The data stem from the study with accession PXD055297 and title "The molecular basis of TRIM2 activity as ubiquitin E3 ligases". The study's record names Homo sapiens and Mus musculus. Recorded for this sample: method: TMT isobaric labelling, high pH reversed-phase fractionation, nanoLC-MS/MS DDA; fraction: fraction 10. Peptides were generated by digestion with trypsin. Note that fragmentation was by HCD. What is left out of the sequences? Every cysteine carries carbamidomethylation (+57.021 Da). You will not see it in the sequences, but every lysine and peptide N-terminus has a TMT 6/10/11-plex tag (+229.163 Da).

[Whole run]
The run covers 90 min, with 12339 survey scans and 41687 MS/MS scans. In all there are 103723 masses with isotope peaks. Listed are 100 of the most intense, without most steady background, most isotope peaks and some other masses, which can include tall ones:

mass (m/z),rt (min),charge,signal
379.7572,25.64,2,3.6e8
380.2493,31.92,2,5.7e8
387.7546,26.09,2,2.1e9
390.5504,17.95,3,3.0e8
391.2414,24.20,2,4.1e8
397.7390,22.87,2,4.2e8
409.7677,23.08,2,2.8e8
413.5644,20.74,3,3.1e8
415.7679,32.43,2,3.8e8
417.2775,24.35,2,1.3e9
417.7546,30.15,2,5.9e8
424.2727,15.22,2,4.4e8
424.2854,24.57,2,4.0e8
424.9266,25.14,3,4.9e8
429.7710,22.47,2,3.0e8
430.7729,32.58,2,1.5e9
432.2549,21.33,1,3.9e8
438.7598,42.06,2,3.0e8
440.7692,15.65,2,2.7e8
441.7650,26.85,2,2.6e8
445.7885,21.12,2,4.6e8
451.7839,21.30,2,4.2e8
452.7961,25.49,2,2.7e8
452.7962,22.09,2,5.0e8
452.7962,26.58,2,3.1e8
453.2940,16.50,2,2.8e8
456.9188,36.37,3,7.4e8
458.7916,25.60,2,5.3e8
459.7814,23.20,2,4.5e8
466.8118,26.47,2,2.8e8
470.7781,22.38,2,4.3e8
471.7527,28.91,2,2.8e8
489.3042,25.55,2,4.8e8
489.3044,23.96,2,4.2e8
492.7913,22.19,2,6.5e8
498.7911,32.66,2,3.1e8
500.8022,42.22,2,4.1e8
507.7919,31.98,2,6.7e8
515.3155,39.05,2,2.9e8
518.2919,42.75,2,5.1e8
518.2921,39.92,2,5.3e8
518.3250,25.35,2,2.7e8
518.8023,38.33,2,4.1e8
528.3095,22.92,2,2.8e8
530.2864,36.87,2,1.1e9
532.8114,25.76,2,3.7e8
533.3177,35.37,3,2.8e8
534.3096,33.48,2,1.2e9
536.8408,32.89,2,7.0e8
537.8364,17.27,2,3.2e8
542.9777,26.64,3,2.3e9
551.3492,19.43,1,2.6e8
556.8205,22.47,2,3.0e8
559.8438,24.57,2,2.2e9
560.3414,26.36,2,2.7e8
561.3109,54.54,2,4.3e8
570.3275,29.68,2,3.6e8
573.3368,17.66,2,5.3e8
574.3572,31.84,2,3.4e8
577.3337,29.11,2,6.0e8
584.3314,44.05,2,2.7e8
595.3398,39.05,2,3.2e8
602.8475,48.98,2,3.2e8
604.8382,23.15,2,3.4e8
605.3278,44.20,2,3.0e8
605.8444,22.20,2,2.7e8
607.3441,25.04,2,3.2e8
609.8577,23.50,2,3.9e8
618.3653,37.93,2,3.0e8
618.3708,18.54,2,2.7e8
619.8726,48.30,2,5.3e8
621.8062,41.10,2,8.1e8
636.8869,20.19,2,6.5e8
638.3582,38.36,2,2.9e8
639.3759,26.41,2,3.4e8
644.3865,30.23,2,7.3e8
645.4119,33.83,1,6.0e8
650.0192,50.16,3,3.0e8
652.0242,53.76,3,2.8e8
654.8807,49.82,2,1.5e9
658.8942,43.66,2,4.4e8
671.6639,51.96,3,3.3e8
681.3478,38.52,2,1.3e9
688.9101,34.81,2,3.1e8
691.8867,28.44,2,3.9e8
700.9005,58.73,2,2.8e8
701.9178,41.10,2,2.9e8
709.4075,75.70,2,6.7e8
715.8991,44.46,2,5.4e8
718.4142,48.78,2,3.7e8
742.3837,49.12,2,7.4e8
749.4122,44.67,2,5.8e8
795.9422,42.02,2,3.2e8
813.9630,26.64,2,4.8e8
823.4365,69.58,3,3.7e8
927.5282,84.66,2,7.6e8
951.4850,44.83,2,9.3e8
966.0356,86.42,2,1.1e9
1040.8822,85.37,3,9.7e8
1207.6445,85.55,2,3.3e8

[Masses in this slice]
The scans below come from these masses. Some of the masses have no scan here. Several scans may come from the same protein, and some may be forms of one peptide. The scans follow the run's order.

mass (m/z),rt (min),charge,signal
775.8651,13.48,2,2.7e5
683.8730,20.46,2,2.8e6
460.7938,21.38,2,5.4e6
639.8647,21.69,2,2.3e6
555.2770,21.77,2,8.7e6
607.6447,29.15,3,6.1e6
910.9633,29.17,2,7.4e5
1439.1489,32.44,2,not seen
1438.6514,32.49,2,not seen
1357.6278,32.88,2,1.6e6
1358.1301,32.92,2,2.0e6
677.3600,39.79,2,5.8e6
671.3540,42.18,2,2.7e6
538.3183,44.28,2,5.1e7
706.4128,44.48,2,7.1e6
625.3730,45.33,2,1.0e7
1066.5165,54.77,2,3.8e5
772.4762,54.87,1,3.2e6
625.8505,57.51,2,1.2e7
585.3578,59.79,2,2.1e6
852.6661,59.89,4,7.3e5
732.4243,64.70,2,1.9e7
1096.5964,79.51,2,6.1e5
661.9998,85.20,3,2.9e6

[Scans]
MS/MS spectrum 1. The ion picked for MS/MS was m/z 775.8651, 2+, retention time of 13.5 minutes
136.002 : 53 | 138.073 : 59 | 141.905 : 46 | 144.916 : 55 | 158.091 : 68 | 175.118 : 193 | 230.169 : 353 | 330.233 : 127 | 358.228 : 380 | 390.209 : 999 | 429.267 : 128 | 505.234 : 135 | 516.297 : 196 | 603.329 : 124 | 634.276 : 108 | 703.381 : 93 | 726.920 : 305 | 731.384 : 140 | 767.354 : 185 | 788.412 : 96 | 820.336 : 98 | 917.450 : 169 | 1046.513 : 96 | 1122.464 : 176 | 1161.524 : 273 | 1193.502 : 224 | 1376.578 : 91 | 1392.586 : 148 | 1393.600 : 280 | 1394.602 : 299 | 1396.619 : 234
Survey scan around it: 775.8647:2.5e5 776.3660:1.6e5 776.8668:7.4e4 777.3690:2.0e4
Best match: QASSQGEEDGSAR
Confidence: 99%
Assigned peaks: 158.091 = y1-NH3; 175.118 = y1; 230.169 = tag ion; 330.233 = a1; 358.228 = b1; 390.209 = y4; 429.267 = b2; 505.234 = y5; 516.297 = b3; 603.329 = b4; 634.276 = y6; 731.384 = b5; 767.354 = precursor-NH3++; 788.412 = b6; 820.336 = y8; 917.450 = b7; 1122.464 = y11; 1161.524 = b9; 1193.502 = y12

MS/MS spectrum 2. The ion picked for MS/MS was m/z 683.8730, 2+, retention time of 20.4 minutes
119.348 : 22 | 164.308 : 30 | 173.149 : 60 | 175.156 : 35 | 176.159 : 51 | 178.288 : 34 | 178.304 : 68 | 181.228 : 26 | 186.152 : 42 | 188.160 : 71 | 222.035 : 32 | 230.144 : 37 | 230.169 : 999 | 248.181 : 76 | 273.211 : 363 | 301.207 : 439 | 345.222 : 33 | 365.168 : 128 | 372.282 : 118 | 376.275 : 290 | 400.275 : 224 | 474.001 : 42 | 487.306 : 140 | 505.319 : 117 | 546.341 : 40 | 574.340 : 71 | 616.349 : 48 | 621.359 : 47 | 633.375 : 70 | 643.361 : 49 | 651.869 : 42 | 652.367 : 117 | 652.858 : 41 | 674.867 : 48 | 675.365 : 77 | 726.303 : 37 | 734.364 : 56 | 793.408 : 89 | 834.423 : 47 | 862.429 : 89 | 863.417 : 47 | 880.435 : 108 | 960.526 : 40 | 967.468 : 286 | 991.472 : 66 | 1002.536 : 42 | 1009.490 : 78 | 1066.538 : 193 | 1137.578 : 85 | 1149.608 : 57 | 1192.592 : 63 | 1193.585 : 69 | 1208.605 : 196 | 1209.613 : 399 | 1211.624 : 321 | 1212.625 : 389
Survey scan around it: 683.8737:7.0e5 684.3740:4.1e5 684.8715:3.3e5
Best match: AVSSCQEK
Confidence: 99%
Assigned peaks: 230.169 = tag ion; 273.211 = a1; 301.207 = b1; 372.282 = a2; 376.275 = y1; 400.275 = b2; 487.306 = b3; 505.319 = y2; 546.341 = a4; 574.340 = b4; 616.349 = y3-NH3; 633.375 = y3; 674.867 = precursor-H2O++; 675.365 = precursor-NH3++; 734.364 = b5; 793.408 = y4; 862.429 = b6; 863.417 = y5-NH3; 880.435 = y5; 967.468 = y6; 991.472 = b7; 1066.538 = y7

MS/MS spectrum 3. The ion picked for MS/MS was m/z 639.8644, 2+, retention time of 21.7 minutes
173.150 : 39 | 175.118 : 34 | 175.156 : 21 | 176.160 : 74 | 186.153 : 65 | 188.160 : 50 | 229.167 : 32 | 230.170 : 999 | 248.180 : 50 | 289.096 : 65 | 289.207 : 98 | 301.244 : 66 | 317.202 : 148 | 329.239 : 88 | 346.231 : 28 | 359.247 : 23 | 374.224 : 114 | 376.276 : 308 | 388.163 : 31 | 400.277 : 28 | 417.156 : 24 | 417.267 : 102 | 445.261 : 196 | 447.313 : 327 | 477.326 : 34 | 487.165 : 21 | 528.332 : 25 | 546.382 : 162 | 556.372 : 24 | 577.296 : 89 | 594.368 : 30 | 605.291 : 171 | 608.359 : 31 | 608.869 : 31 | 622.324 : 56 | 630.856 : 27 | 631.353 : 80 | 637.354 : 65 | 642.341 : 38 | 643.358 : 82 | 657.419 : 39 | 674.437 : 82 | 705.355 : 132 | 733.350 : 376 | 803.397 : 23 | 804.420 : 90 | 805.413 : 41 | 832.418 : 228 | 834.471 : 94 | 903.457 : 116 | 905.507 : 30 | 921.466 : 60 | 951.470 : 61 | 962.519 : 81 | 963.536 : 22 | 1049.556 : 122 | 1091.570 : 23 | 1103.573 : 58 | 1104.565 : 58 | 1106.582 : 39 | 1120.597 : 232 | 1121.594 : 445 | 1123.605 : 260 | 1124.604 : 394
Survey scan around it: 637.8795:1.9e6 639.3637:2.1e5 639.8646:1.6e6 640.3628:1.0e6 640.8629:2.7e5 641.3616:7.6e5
Best match: SGACQVAK
Confidence: 99%
Assigned peaks: 230.170 = tag ion; 289.096 = internal GAC; 289.207 = a1; 317.202 = b1; 346.231 = a2; 359.247 = y1-NH3; 374.224 = b2; 376.276 = y1; 388.163 = internal CQV; 417.156 = internal GACQ; 417.267 = a3; 445.261 = b3; 447.313 = y2; 546.382 = y3; 577.296 = a4; 605.291 = b4; 630.856 = precursor-H2O++; 631.353 = precursor-NH3++; 657.419 = y4-NH3; 674.437 = y4; 705.355 = a5; 733.350 = b5; 804.420 = a6; 832.418 = b6; 834.471 = y5; 903.457 = b7; 905.507 = y6

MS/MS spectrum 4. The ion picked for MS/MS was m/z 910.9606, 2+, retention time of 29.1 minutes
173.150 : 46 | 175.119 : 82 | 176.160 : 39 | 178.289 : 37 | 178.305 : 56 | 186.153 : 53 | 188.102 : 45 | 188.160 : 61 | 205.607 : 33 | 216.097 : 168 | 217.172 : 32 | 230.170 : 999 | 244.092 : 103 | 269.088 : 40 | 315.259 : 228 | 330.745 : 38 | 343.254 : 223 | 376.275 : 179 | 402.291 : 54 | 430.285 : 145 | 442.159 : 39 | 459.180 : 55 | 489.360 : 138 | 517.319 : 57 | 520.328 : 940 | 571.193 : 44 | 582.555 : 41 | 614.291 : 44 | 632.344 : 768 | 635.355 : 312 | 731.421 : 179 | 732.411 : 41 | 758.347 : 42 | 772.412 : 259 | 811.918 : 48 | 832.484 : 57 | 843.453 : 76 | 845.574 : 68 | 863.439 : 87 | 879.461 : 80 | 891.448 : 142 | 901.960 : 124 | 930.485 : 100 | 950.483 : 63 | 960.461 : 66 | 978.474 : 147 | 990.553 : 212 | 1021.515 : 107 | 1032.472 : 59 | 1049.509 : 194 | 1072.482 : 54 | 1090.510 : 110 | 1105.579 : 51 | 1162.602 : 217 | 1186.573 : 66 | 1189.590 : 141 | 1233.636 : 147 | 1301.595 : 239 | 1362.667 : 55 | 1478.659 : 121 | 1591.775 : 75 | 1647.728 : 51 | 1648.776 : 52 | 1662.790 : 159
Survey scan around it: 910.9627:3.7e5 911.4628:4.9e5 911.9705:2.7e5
Best match: LSSDVCSAHDGSK
Confidence: 99%
Assigned peaks: 230.170 = tag ion; 315.259 = a1; 343.254 = b1; 376.275 = y1; 402.291 = a2; 430.285 = b2; 517.319 = b3; 520.328 = y3; 632.344 = b4; 635.355 = y4; 731.421 = b5; 772.412 = y5; 843.453 = y6; 891.448 = b6; 901.960 = precursor-H2O++; 930.485 = y7; 950.483 = a7; 960.461 = b7-H2O; 978.474 = b7; 1021.515 = a8; 1049.509 = b8; 1090.510 = y8; 1186.573 = b9; 1189.590 = y9; 1301.595 = b10; 1478.659 = y12

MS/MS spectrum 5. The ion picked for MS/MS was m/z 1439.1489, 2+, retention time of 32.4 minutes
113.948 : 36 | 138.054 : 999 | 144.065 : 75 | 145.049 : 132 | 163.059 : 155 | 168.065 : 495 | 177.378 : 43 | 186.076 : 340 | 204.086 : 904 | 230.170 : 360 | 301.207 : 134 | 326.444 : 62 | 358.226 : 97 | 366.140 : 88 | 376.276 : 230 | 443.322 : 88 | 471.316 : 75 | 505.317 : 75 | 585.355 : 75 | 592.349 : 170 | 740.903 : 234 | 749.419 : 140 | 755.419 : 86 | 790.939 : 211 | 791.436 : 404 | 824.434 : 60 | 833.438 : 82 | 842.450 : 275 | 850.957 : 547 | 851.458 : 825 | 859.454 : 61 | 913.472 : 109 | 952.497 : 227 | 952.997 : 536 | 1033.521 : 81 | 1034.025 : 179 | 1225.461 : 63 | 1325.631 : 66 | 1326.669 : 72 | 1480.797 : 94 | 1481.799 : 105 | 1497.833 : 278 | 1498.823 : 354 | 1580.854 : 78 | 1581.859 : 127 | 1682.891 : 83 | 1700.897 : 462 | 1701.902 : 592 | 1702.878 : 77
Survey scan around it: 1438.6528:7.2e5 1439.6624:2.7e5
Best match: AGIN(HexNAc2Hex6)ASYSEK with an M+1 precursor
Confidence: 90%
Assigned peaks: 138.054 = HexNAc fragment; 144.065 = HexNAc fragment; 168.065 = HexNAc-2H2O; 186.076 = HexNAc-H2O; 204.086 = HexNAc; 230.170 = tag ion; 301.207 = b1; 358.226 = b2; 366.140 = HexHexNAc; 376.276 = y1; 443.322 = a3; 471.316 = b3; 505.317 = y2; 585.355 = b4; 592.349 = y3; 749.419 = Y0++; 755.419 = y4; 824.434 = y5-H2O; 842.450 = y5; 850.957 = Y1++; 851.458 = Y1++ 13C; 913.472 = y6; 952.497 = Y2++; 952.997 = Y2++ 13C; 1033.521 = Y3++; 1034.025 = Y3++ 13C; 1497.833 = Y0; 1700.897 = Y1; 1701.902 = Y1 13C

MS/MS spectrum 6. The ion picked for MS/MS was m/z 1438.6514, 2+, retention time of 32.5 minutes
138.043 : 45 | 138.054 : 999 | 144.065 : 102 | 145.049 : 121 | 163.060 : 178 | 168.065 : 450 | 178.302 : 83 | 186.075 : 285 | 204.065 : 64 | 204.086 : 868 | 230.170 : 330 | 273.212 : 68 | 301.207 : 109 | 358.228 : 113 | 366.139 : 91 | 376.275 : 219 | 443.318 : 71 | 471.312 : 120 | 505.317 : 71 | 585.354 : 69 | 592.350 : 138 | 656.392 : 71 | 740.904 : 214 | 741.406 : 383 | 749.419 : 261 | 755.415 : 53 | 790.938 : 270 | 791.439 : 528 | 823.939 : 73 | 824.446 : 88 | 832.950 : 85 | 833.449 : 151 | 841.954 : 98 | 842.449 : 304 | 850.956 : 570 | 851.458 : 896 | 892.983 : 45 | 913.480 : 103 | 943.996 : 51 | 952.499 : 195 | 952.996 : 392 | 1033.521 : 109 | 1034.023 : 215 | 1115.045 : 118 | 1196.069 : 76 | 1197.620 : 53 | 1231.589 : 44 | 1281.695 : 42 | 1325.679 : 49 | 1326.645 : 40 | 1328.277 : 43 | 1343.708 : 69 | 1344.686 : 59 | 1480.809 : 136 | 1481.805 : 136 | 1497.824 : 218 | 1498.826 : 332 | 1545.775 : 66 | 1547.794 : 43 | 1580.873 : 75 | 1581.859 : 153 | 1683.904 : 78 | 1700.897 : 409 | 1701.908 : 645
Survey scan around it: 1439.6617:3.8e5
Best match: AGIN(HexNAc2Hex6)ASYSEK
Confidence: 90%
Assigned peaks: 138.054 = HexNAc fragment; 144.065 = HexNAc fragment; 168.065 = HexNAc-2H2O; 186.075 = HexNAc-H2O; 204.086 = HexNAc; 230.170 = tag ion; 273.212 = a1; 301.207 = b1; 358.228 = b2; 366.139 = HexHexNAc; 376.275 = y1; 443.318 = a3; 471.312 = b3; 505.317 = y2; 585.354 = b4; 592.350 = y3; 656.392 = b5; 749.419 = Y0++; 755.415 = y4; 842.449 = y5; 850.956 = Y1++; 851.458 = Y1++ 13C; 913.480 = y6; 952.499 = Y2++; 952.996 = Y2++ 13C; 1033.521 = Y3++; 1034.023 = Y3++ 13C; 1197.620 = y9; 1497.824 = Y0; 1498.826 = Y0 13C; 1700.897 = Y1; 1701.908 = Y1 13C

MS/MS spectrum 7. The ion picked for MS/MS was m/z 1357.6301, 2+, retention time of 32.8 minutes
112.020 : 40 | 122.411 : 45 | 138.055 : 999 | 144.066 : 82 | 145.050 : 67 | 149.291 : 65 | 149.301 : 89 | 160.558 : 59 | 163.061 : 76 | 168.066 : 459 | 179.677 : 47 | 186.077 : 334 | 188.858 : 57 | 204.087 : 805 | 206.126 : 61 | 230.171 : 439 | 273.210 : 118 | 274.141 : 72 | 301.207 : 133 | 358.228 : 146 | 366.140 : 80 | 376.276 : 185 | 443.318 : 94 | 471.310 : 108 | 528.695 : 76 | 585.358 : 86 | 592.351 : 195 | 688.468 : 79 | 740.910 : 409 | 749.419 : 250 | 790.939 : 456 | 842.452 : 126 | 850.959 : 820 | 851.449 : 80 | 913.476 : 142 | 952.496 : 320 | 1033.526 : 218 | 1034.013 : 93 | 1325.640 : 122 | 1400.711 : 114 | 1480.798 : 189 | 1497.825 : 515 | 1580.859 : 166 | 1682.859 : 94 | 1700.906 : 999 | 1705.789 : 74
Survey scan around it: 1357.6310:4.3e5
Best match: AGIN(HexNAc2Hex5)ASYSEK
Confidence: 90%
Assigned peaks: 138.055 = HexNAc fragment; 144.066 = HexNAc fragment; 168.066 = HexNAc-2H2O; 186.077 = HexNAc-H2O; 204.087 = HexNAc; 230.171 = tag ion; 273.210 = a1; 301.207 = b1; 358.228 = b2; 366.140 = HexHexNAc; 376.276 = y1; 443.318 = a3; 471.310 = b3; 585.358 = b4; 592.351 = y3; 749.419 = Y0++; 842.452 = y5; 850.959 = Y1++; 913.476 = y6; 952.496 = Y2++; 1033.526 = Y3++; 1497.825 = Y0; 1700.906 = Y1

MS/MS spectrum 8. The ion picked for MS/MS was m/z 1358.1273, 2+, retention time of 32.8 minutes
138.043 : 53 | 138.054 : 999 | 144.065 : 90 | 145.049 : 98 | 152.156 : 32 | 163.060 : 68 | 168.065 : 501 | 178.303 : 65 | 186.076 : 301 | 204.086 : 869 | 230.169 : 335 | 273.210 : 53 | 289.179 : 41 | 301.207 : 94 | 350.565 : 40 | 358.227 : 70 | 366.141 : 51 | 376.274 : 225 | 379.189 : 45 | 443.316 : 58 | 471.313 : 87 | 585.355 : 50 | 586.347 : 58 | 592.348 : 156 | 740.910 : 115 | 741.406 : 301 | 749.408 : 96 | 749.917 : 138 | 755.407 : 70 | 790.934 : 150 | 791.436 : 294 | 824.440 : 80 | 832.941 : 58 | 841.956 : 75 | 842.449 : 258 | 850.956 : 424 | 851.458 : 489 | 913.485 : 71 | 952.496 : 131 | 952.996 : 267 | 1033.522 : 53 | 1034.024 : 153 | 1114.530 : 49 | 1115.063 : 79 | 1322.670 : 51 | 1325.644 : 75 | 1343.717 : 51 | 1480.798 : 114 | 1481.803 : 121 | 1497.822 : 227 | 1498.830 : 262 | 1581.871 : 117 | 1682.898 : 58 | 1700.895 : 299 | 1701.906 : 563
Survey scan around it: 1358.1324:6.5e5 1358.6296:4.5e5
Best match: AGIN(HexNAc2Hex5)ASYSEK with an M+1 precursor
Confidence: 90%
Assigned peaks: 138.054 = HexNAc fragment; 144.065 = HexNAc fragment; 168.065 = HexNAc-2H2O; 186.076 = HexNAc-H2O; 204.086 = HexNAc; 230.169 = tag ion; 273.210 = a1; 301.207 = b1; 358.227 = b2; 366.141 = HexHexNAc; 376.274 = y1; 443.316 = a3; 471.313 = b3; 585.355 = b4; 592.348 = y3; 749.408 = Y0++; 755.407 = y4; 824.440 = y5-H2O; 842.449 = y5; 850.956 = Y1++; 851.458 = Y1++ 13C; 913.485 = y6; 952.496 = Y2++; 952.996 = Y2++ 13C; 1033.522 = Y3++; 1034.024 = Y3++ 13C; 1114.530 = Y4++; 1497.822 = Y0; 1498.830 = Y0 13C; 1700.895 = Y1; 1701.906 = Y1 13C

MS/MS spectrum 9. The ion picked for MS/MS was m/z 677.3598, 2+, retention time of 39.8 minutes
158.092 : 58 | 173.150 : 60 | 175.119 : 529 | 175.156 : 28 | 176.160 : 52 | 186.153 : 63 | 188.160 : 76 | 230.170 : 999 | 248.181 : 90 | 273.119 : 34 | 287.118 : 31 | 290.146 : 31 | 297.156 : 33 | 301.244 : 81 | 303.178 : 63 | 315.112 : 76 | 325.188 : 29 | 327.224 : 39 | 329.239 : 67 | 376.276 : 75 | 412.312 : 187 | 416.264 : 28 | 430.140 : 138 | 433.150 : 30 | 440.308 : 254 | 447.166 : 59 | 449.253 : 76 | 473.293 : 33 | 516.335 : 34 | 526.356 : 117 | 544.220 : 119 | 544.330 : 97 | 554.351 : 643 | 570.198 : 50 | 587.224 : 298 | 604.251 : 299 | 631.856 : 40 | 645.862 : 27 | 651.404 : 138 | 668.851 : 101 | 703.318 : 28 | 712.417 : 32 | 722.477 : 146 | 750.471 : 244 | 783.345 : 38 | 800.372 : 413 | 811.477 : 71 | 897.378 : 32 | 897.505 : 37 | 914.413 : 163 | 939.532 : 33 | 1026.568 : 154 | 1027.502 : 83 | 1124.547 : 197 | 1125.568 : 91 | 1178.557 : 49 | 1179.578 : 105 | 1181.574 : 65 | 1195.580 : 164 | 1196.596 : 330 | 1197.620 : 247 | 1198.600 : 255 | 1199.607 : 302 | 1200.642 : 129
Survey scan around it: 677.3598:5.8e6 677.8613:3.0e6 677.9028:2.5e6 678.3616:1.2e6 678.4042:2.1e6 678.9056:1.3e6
Best match: PLNPVPGCDR
Confidence: 99%
Assigned peaks: 158.092 = y1-NH3; 175.119 = y1; 230.170 = tag ion; 273.119 = y2-NH3; 290.146 = y2; 315.112 = internal PGC; 325.188 = internal LNP; 327.224 = b1; 412.312 = a2; 430.140 = internal PGCD; 433.150 = y3-NH3; 440.308 = b2; 526.356 = a3; 554.351 = b3; 587.224 = y5-NH3; 604.251 = y5; 651.404 = b4; 668.851 = precursor-NH3++; 703.318 = y6; 722.477 = a5; 750.471 = b5; 783.345 = y7-NH3; 800.372 = y7; 914.413 = y8; 1027.502 = y9

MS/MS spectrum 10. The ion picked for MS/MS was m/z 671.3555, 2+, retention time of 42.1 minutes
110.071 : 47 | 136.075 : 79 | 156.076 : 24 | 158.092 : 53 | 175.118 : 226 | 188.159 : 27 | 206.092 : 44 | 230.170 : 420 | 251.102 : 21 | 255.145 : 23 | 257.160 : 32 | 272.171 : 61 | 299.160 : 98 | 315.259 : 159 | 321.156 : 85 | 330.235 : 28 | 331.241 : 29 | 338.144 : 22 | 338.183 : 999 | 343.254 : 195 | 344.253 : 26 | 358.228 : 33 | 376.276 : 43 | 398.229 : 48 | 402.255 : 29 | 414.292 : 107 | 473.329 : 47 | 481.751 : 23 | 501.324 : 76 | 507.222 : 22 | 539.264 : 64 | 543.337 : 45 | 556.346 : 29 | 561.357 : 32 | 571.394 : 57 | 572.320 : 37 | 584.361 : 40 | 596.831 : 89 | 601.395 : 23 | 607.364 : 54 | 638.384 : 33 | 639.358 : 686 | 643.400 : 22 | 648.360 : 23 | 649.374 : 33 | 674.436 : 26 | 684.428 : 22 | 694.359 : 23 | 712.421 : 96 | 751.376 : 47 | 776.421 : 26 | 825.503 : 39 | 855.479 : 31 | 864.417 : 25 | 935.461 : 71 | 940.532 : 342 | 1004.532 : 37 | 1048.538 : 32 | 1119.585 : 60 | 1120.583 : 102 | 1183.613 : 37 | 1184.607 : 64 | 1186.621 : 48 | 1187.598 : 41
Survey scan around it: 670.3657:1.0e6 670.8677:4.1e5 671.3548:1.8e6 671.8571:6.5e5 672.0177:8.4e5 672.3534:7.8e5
Best match: LASM(ox)QLDYR
Confidence: 99%
Assigned peaks: 136.075 = imm(Y); 158.092 = y1-NH3; 175.118 = y1; 230.170 = tag ion; 315.259 = a1; 321.156 = y2-NH3; 338.183 = y2; 343.254 = b1; 414.292 = b2; 473.329 = a3; 501.324 = b3; 584.361 = b4-CH4SO; 639.358 = precursor-CH4SO++; 648.360 = b4; 694.359 = y5; 712.421 = b5-CH4SO; 776.421 = b5; 825.503 = b6-CH4SO; 864.417 = y7-CH4SO; 935.461 = y8-CH4SO; 940.532 = b7-CH4SO; 1004.532 = b7

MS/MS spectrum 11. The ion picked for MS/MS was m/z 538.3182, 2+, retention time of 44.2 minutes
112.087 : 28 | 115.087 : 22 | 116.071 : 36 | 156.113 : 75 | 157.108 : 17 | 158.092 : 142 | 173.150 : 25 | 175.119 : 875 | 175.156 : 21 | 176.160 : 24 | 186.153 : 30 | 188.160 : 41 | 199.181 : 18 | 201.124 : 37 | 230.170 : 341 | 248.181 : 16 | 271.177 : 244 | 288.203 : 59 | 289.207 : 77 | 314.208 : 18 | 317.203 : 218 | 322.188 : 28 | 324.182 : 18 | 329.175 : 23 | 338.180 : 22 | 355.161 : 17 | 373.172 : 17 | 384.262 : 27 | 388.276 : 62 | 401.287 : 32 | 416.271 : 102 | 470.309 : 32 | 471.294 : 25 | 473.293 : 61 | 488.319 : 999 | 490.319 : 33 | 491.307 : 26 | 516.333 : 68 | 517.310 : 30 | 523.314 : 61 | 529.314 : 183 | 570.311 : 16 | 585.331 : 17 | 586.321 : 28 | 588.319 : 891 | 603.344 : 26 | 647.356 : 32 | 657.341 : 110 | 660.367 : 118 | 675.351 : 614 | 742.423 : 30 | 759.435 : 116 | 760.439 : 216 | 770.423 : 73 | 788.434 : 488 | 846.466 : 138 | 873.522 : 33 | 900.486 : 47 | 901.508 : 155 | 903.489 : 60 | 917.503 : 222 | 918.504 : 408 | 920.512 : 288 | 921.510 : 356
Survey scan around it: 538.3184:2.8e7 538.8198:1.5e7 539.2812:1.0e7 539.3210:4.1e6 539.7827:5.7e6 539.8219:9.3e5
Best match: SVGDSLLR
Confidence: 99%
Assigned peaks: 112.087 = imm(R-NH3); 157.108 = y1-H2O; 158.092 = y1-NH3; 175.119 = y1; 201.124 = internal SL; 230.170 = tag ion; 271.177 = y2-NH3; 288.203 = y2; 289.207 = a1; 314.208 = internal SLL; 317.203 = b1; 373.172 = internal GDSL; 384.262 = y3-NH3; 388.276 = a2; 401.287 = y3; 416.271 = b2; 470.309 = y4-H2O; 471.294 = y4-NH3; 473.293 = b3; 488.319 = y4; 529.314 = precursor-H2O++; 570.311 = b4-H2O; 585.331 = y5-H2O; 586.321 = y5-NH3; 588.319 = b4; 603.344 = y5; 647.356 = a5; 657.341 = b5-H2O; 660.367 = y6; 675.351 = b5; 759.435 = y7; 760.439 = a6; 770.423 = b6-H2O; 788.434 = b6

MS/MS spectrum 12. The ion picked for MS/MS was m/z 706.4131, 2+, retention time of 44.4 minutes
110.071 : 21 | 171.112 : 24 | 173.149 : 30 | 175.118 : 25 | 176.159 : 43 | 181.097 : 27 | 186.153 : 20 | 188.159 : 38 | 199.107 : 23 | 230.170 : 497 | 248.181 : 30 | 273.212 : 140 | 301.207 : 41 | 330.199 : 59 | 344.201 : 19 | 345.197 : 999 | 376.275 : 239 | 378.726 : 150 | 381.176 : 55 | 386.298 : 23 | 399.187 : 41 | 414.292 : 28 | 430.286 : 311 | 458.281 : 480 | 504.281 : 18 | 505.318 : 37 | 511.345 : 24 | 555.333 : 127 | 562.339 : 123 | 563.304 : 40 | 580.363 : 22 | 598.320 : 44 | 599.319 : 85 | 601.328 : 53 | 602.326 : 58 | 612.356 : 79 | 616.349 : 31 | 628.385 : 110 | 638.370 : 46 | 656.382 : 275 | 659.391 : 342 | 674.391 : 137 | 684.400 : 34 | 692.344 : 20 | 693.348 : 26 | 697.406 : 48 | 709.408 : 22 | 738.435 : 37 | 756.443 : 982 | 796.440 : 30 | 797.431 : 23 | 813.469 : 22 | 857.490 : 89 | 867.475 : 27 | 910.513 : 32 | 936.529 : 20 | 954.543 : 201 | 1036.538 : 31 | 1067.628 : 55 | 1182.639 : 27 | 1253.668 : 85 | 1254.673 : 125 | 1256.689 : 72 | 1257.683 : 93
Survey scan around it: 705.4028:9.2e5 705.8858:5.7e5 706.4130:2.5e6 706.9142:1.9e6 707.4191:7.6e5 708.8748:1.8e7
Best match: DLPTPPGEK
Confidence: 99%
Assigned peaks: 171.112 = internal PT-CO; 181.097 = internal PT-H2O; 199.107 = internal PT; 230.170 = tag ion; 330.199 = y4++; 345.197 = b1; 376.275 = y1; 378.726 = y5++; 381.176 = internal PPGE; 430.286 = a2; 458.281 = b2; 505.318 = y2; 555.333 = b3; 562.339 = y3; 628.385 = a4; 638.370 = b4-H2O; 656.382 = b4; 659.391 = y4; 697.406 = precursor-H2O++; 738.435 = y5-H2O; 756.443 = y5; 857.490 = y6; 936.529 = y7-H2O; 954.543 = y7; 1067.628 = y8

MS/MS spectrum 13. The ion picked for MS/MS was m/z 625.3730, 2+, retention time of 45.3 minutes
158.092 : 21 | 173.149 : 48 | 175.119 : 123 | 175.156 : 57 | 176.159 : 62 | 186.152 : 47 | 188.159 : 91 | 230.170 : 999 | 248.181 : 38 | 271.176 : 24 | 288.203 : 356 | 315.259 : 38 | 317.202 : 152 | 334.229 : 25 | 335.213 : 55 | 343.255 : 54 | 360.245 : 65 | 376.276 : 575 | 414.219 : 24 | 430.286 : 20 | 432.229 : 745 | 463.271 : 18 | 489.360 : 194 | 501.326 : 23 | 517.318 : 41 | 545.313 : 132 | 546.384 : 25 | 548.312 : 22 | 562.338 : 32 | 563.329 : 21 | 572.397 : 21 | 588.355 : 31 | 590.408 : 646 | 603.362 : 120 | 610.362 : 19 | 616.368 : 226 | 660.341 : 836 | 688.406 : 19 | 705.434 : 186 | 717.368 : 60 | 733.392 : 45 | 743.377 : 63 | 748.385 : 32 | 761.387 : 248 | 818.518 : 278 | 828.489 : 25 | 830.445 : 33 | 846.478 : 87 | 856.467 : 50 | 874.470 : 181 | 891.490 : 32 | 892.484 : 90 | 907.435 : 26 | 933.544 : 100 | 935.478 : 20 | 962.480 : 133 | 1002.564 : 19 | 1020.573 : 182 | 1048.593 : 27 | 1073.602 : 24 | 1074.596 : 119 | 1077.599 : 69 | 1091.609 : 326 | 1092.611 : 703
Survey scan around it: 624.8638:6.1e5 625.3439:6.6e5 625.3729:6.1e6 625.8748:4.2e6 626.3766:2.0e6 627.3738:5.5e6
Best match: SDLDTLK
Confidence: 90%
Assigned peaks: 230.170 = tag ion; 317.202 = b1; 376.276 = y1; 414.219 = b2-H2O; 432.229 = b2; 489.360 = y2; 517.318 = a3; 545.313 = b3; 572.397 = y3-H2O; 590.408 = y3; 616.368 = precursor-H2O++; 660.341 = b4; 688.406 = y4-NH3; 705.434 = y4; 733.392 = a5; 743.377 = b5-H2O; 761.387 = b5; 818.518 = y5; 846.478 = a6; 856.467 = b6-H2O; 874.470 = b6; 933.544 = y6

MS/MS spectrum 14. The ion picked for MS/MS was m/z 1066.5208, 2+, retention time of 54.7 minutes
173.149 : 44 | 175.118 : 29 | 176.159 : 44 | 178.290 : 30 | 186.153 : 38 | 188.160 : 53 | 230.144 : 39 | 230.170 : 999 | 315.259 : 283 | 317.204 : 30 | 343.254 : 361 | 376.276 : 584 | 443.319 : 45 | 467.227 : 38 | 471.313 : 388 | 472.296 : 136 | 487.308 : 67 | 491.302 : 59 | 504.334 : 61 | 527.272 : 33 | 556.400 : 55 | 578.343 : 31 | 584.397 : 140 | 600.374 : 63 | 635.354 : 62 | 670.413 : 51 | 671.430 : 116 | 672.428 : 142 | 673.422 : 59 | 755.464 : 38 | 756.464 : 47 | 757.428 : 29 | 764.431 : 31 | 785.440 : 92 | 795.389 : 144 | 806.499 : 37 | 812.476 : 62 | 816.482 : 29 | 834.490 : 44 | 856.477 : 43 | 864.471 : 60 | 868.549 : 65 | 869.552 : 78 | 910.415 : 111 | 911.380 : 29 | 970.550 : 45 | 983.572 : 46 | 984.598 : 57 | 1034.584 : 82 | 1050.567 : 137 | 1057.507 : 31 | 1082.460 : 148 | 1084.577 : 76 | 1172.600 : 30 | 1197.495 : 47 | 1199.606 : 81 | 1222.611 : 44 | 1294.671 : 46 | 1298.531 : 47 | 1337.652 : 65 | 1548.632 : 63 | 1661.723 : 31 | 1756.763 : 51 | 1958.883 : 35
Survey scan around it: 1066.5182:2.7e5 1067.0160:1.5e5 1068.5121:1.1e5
Best match: IQLSYTDGDDCGSDK
Confidence: 90%
Assigned peaks: 230.170 = tag ion; 315.259 = a1; 343.254 = b1; 376.276 = y1; 443.319 = a2; 471.313 = b2; 491.302 = y2; 556.400 = a3; 578.343 = y3; 584.397 = b3; 635.354 = y4; 671.430 = b4; 795.389 = y5; 806.499 = a5; 816.482 = b5-H2O; 834.490 = b5; 910.415 = y6; 1050.567 = b7; 1057.507 = precursor-H2O++; 1082.460 = y8; 1197.495 = y9; 1222.611 = b9; 1298.531 = y10; 1337.652 = b10; 1548.632 = y12; 1661.723 = y13; 1756.763 = b14

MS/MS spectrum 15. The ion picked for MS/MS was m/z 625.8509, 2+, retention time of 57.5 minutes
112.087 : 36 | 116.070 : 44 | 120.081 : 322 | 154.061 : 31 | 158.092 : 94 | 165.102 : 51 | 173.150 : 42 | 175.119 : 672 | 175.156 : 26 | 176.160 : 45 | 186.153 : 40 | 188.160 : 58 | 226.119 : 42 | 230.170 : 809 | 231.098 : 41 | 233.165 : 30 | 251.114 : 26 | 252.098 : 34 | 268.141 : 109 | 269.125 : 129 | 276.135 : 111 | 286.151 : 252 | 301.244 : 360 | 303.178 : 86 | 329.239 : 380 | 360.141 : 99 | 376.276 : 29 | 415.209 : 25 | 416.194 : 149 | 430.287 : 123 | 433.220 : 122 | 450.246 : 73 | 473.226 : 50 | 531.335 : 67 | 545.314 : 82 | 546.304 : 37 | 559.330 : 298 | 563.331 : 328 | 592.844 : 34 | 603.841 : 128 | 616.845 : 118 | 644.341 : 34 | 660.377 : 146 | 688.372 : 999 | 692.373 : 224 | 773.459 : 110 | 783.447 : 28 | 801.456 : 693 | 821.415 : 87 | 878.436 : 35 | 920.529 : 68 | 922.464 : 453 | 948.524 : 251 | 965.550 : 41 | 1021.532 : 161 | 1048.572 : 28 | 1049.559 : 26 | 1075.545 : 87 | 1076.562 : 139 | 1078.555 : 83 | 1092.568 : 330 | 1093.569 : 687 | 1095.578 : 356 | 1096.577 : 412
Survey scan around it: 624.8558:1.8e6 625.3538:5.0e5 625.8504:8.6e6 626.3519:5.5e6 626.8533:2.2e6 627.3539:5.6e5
Best match: VTEELFQR
Confidence: 99%
Assigned peaks: 112.087 = imm(R-NH3); 120.081 = imm(F); 158.092 = y1-NH3; 175.119 = y1; 230.170 = tag ion; 231.098 = internal TE; 276.135 = internal FQ; 286.151 = y2-NH3; 301.244 = a1; 303.178 = y2; 329.239 = b1; 360.141 = internal TEE; 430.287 = b2; 433.220 = y3-NH3; 450.246 = y3; 473.226 = internal TEEL; 531.335 = a3; 546.304 = y4-NH3; 559.330 = b3; 563.331 = y4; 616.845 = precursor-H2O++; 660.377 = a4; 688.372 = b4; 692.373 = y5; 773.459 = a5; 783.447 = b5-H2O; 801.456 = b5; 821.415 = y6; 920.529 = a6; 922.464 = y7; 948.524 = b6

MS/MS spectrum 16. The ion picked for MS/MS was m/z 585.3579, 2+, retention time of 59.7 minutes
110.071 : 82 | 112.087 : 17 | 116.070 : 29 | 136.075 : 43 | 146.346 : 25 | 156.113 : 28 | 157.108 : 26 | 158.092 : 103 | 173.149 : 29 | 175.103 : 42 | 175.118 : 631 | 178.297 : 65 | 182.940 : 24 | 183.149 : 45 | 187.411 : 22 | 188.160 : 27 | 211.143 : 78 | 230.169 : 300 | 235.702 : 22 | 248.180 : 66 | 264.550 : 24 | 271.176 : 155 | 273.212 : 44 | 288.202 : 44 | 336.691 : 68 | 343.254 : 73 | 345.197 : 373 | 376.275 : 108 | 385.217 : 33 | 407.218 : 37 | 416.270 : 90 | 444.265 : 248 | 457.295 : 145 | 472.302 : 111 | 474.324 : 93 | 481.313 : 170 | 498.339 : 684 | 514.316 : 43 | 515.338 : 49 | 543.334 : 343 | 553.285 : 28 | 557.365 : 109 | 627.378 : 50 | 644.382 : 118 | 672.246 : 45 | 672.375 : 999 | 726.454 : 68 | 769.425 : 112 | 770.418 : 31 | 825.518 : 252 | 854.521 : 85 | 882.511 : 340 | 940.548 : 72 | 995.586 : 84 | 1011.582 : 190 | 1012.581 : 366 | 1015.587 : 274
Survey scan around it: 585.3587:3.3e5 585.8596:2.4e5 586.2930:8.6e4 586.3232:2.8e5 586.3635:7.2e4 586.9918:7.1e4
Best match: DVVEPLLR
Confidence: 99%
Assigned peaks: 112.087 = imm(R-NH3); 157.108 = y1-H2O; 158.092 = y1-NH3; 175.118 = y1; 183.149 = internal PL-CO; 211.143 = internal PL; 230.169 = tag ion; 271.176 = y2-NH3; 288.202 = y2; 345.197 = b1; 416.270 = a2; 444.265 = b2; 481.313 = y4-NH3; 498.339 = y4; 515.338 = a3; 543.334 = b3; 627.378 = y5; 644.382 = a4; 672.375 = b4; 726.454 = y6; 769.425 = b5; 825.518 = y7; 854.521 = a6; 882.511 = b6

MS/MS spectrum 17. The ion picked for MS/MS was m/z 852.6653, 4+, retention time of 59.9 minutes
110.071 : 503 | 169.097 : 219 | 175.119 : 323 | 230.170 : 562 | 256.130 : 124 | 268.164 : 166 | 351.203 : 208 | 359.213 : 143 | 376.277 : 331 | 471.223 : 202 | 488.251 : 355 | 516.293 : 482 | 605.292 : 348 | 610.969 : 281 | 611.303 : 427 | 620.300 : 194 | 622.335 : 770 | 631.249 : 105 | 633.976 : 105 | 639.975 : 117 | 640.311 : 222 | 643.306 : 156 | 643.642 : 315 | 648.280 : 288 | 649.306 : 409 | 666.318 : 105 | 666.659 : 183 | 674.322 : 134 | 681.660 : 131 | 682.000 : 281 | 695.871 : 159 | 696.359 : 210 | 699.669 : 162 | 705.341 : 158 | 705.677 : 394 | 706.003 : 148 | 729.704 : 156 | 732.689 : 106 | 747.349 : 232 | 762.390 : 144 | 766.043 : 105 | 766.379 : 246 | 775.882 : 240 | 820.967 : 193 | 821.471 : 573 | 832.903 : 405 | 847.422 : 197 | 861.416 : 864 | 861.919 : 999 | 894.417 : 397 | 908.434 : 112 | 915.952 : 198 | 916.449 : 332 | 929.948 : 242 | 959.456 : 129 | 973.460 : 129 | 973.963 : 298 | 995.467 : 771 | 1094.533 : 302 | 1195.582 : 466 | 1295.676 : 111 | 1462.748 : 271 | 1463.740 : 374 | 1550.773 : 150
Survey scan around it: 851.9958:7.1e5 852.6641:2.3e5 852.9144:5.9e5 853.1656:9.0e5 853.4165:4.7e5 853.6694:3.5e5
Best match: EEGEKPDFCNGHSPAVTVTFVCPSER
Confidence: 99%
Assigned peaks: 110.071 = imm(H); 169.097 = internal PA; 175.119 = y1; 230.170 = tag ion; 256.130 = internal SPA; 268.164 = internal PAV; 359.213 = b1; 471.223 = y4-NH3; 488.251 = b2; 516.293 = b5++; 620.300 = b12+++; 622.335 = b7++; 631.249 = y5-NH3; 648.280 = y5; 649.306 = b13+++; 674.322 = b4; 681.660 = b14+++; 682.000 = b14+++ 13C; 695.871 = b8++; 705.341 = b15+++; 705.677 = b15+++ 13C; 747.349 = y6; 766.379 = y14-H2O++; 775.882 = b9++; 832.903 = b10++; 861.416 = b11++; 861.919 = b11++ 13C; 894.417 = y7; 929.948 = b12++; 973.460 = b13++; 973.963 = b13++ 13C; 995.467 = y8; 1094.533 = y9; 1195.582 = y10; 1462.748 = y13; 1463.740 = y13 13C; 1550.773 = b9

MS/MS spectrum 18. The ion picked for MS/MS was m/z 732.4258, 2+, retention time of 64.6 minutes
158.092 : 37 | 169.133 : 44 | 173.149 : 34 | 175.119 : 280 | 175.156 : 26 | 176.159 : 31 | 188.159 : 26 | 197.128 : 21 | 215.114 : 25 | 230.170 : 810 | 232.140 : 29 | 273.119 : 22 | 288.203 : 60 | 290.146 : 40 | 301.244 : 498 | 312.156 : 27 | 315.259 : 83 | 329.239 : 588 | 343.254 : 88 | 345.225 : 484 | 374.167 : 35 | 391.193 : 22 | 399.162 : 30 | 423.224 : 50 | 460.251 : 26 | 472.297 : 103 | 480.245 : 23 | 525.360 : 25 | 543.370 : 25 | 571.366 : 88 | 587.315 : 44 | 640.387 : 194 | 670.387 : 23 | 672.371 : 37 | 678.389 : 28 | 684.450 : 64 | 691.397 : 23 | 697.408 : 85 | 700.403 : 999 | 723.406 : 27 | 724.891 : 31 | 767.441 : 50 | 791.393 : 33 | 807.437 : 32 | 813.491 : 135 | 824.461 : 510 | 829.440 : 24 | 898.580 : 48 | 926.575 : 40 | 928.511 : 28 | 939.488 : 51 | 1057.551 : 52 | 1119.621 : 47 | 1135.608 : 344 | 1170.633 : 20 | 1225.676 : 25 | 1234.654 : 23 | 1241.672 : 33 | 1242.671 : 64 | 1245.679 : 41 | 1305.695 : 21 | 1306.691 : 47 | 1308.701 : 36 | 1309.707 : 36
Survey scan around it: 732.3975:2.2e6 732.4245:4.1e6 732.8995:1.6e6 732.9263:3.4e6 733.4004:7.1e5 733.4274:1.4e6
Best match: VPVDGPPIDIGR
Confidence: 99%
Assigned peaks: 158.092 = y1-NH3; 169.133 = internal PV-CO; 175.119 = y1; 197.128 = internal PV; 215.114 = y2-NH3; 230.170 = tag ion; 232.140 = y2; 301.244 = a1; 312.156 = internal PVD; 329.239 = b1; 345.225 = y3; 423.224 = internal PPID; 460.251 = y4; 525.360 = b3; 640.387 = b4; 670.387 = y6; 697.408 = b5; 767.441 = y7; 807.437 = y8-NH3; 824.461 = y8; 939.488 = y9; 1119.621 = b9; 1135.608 = y11

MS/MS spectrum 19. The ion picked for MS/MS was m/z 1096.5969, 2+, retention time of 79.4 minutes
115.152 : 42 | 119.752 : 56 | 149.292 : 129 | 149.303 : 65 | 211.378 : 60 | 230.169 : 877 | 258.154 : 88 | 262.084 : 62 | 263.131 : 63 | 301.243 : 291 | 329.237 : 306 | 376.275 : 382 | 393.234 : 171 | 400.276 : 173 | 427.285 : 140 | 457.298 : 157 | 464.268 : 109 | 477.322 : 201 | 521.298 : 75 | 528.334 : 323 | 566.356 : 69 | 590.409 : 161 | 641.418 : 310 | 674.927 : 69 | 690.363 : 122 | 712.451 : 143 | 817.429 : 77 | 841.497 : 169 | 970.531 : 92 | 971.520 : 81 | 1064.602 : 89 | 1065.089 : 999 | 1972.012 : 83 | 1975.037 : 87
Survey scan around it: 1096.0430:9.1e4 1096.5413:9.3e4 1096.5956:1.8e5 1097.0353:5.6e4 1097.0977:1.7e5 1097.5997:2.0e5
Best match: VAGALAEEGM(ox)GLEEITK
Confidence: 99%
Assigned peaks: 230.169 = tag ion; 262.084 = internal GM(ox)G; 301.243 = a1; 329.237 = b1; 376.275 = y1; 400.276 = b2; 457.298 = b3; 477.322 = y2; 528.334 = b4; 590.409 = y3; 641.418 = b5; 712.451 = b6; 841.497 = b7; 970.531 = b8; 1064.602 = precursor-CH4SO++

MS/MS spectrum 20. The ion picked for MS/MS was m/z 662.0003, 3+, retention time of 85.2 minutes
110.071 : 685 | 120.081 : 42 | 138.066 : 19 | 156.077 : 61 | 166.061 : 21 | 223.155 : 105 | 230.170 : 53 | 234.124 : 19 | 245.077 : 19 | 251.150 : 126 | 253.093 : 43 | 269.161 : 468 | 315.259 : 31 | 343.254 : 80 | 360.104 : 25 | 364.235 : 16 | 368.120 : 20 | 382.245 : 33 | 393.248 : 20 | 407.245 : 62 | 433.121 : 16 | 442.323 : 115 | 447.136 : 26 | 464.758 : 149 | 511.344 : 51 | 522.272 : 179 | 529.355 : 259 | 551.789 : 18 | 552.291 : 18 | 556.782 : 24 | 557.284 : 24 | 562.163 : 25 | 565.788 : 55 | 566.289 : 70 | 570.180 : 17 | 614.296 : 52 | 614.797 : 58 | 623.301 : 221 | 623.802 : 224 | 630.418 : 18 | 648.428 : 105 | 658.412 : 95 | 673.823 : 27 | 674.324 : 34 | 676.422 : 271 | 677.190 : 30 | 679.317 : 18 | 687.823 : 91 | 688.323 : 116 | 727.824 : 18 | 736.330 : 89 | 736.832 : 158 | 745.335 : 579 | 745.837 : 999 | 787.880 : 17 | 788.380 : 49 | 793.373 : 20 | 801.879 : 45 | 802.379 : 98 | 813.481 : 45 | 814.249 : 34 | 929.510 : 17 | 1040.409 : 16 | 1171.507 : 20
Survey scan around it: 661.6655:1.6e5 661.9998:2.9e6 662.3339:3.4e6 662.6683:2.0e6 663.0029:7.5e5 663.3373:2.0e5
Best match: LVSFHDDSDEDLLHI
Confidence: 99%
Assigned peaks: 110.071 = imm(H); 120.081 = imm(F); 230.170 = tag ion; 245.077 = internal DE; 251.150 = y2-H2O; 253.093 = internal HD; 269.161 = y2; 315.259 = a1; 343.254 = b1; 360.104 = internal DED; 364.235 = y3-H2O; 368.120 = internal HDD; 382.245 = y3; 407.245 = b5++; 433.121 = internal DDSD; 442.323 = b2; 447.136 = internal DSDE; 464.758 = b6++; 511.344 = b3-H2O; 522.272 = b7++; 529.355 = b3; 556.782 = b8-H2O++; 557.284 = b8-H2O++ 13C; 565.788 = b8++; 566.289 = b8++ 13C; 614.296 = b9-H2O++; 614.797 = b9-H2O++ 13C; 623.301 = b9++; 623.802 = b9++ 13C; 648.428 = a4; 658.412 = b4-H2O; 676.422 = b4; 687.823 = b10++; 688.323 = b10++ 13C; 736.330 = b11-H2O++; 736.832 = b11-H2O++ 13C; 745.335 = b11++; 745.837 = b11++ 13C; 801.879 = b12++; 813.481 = b5; 1171.507 = y10

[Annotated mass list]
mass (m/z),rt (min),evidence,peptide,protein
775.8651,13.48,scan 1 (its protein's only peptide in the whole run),QASSQGEEDGSAR,Gtf3c2 (rests on one peptide)
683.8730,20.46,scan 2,AVSSCQEK,Igf2r
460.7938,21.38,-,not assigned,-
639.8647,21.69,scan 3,SGACQVAK,Igf2r
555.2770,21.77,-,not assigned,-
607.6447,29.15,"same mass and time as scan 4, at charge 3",LSSDVCSAHDGSK,Igf2r
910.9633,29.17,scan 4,LSSDVCSAHDGSK,Igf2r
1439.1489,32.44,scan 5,AGIN(HexNAc2Hex6)ASYSEK with an M+1 precursor,Igf2r
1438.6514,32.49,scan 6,AGIN(HexNAc2Hex6)ASYSEK,Igf2r
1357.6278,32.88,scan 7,AGIN(HexNAc2Hex5)ASYSEK,Igf2r
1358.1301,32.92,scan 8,AGIN(HexNAc2Hex5)ASYSEK with an M+1 precursor,Igf2r
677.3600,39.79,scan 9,PLNPVPGCDR,Igf2r
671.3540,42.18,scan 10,LASM(ox)QLDYR,Igf2r
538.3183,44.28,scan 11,SVGDSLLR,Igf2r
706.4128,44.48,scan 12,DLPTPPGEK,Vars1
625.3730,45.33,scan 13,SDLDTLK,Tkfc (or a close relative)
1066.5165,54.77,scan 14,IQLSYTDGDDCGSDK,Igf2r
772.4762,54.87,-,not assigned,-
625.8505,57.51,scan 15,VTEELFQR,Vars1
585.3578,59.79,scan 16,DVVEPLLR,Vars1
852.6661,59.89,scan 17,EEGEKPDFCNGHSPAVTVTFVCPSER,Igf2r
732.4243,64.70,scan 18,VPVDGPPIDIGR,Igf2r
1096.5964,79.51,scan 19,VAGALAEEGM(ox)GLEEITK,Tkfc
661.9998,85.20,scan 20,LVSFHDDSDEDLLHI,Igf2r

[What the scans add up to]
- Scans 2, 3, 4, 5, 6, 7, 8, 9, 10, 11, 14, 17, 18 and 20: 11 peptides of Cation-independent mannose-6-phosphate receptor (Igf2r, Q07113). These scans cover residues 90-97, 262-287, 556-570, 670-677, 809-818, 1258-1278, 1529-1538, 1708-1719, 1862-1870 and 2469-2483 of its 2483 residues.
- Scans 12, 15 and 16: 3 peptides of Valine--tRNA ligase (Vars1, Q9Z1Q9). These scans cover residues 280-288, 667-674 and 1066-1073 of its 1263 residues.
- Scans 13 and 19: 2 peptides of Triokinase/FMN cyclase (Tkfc, Q8VC30). These scans cover residues 40-46 and 163-179 of its 578 residues. 1 of the peptides could also come from a close relative.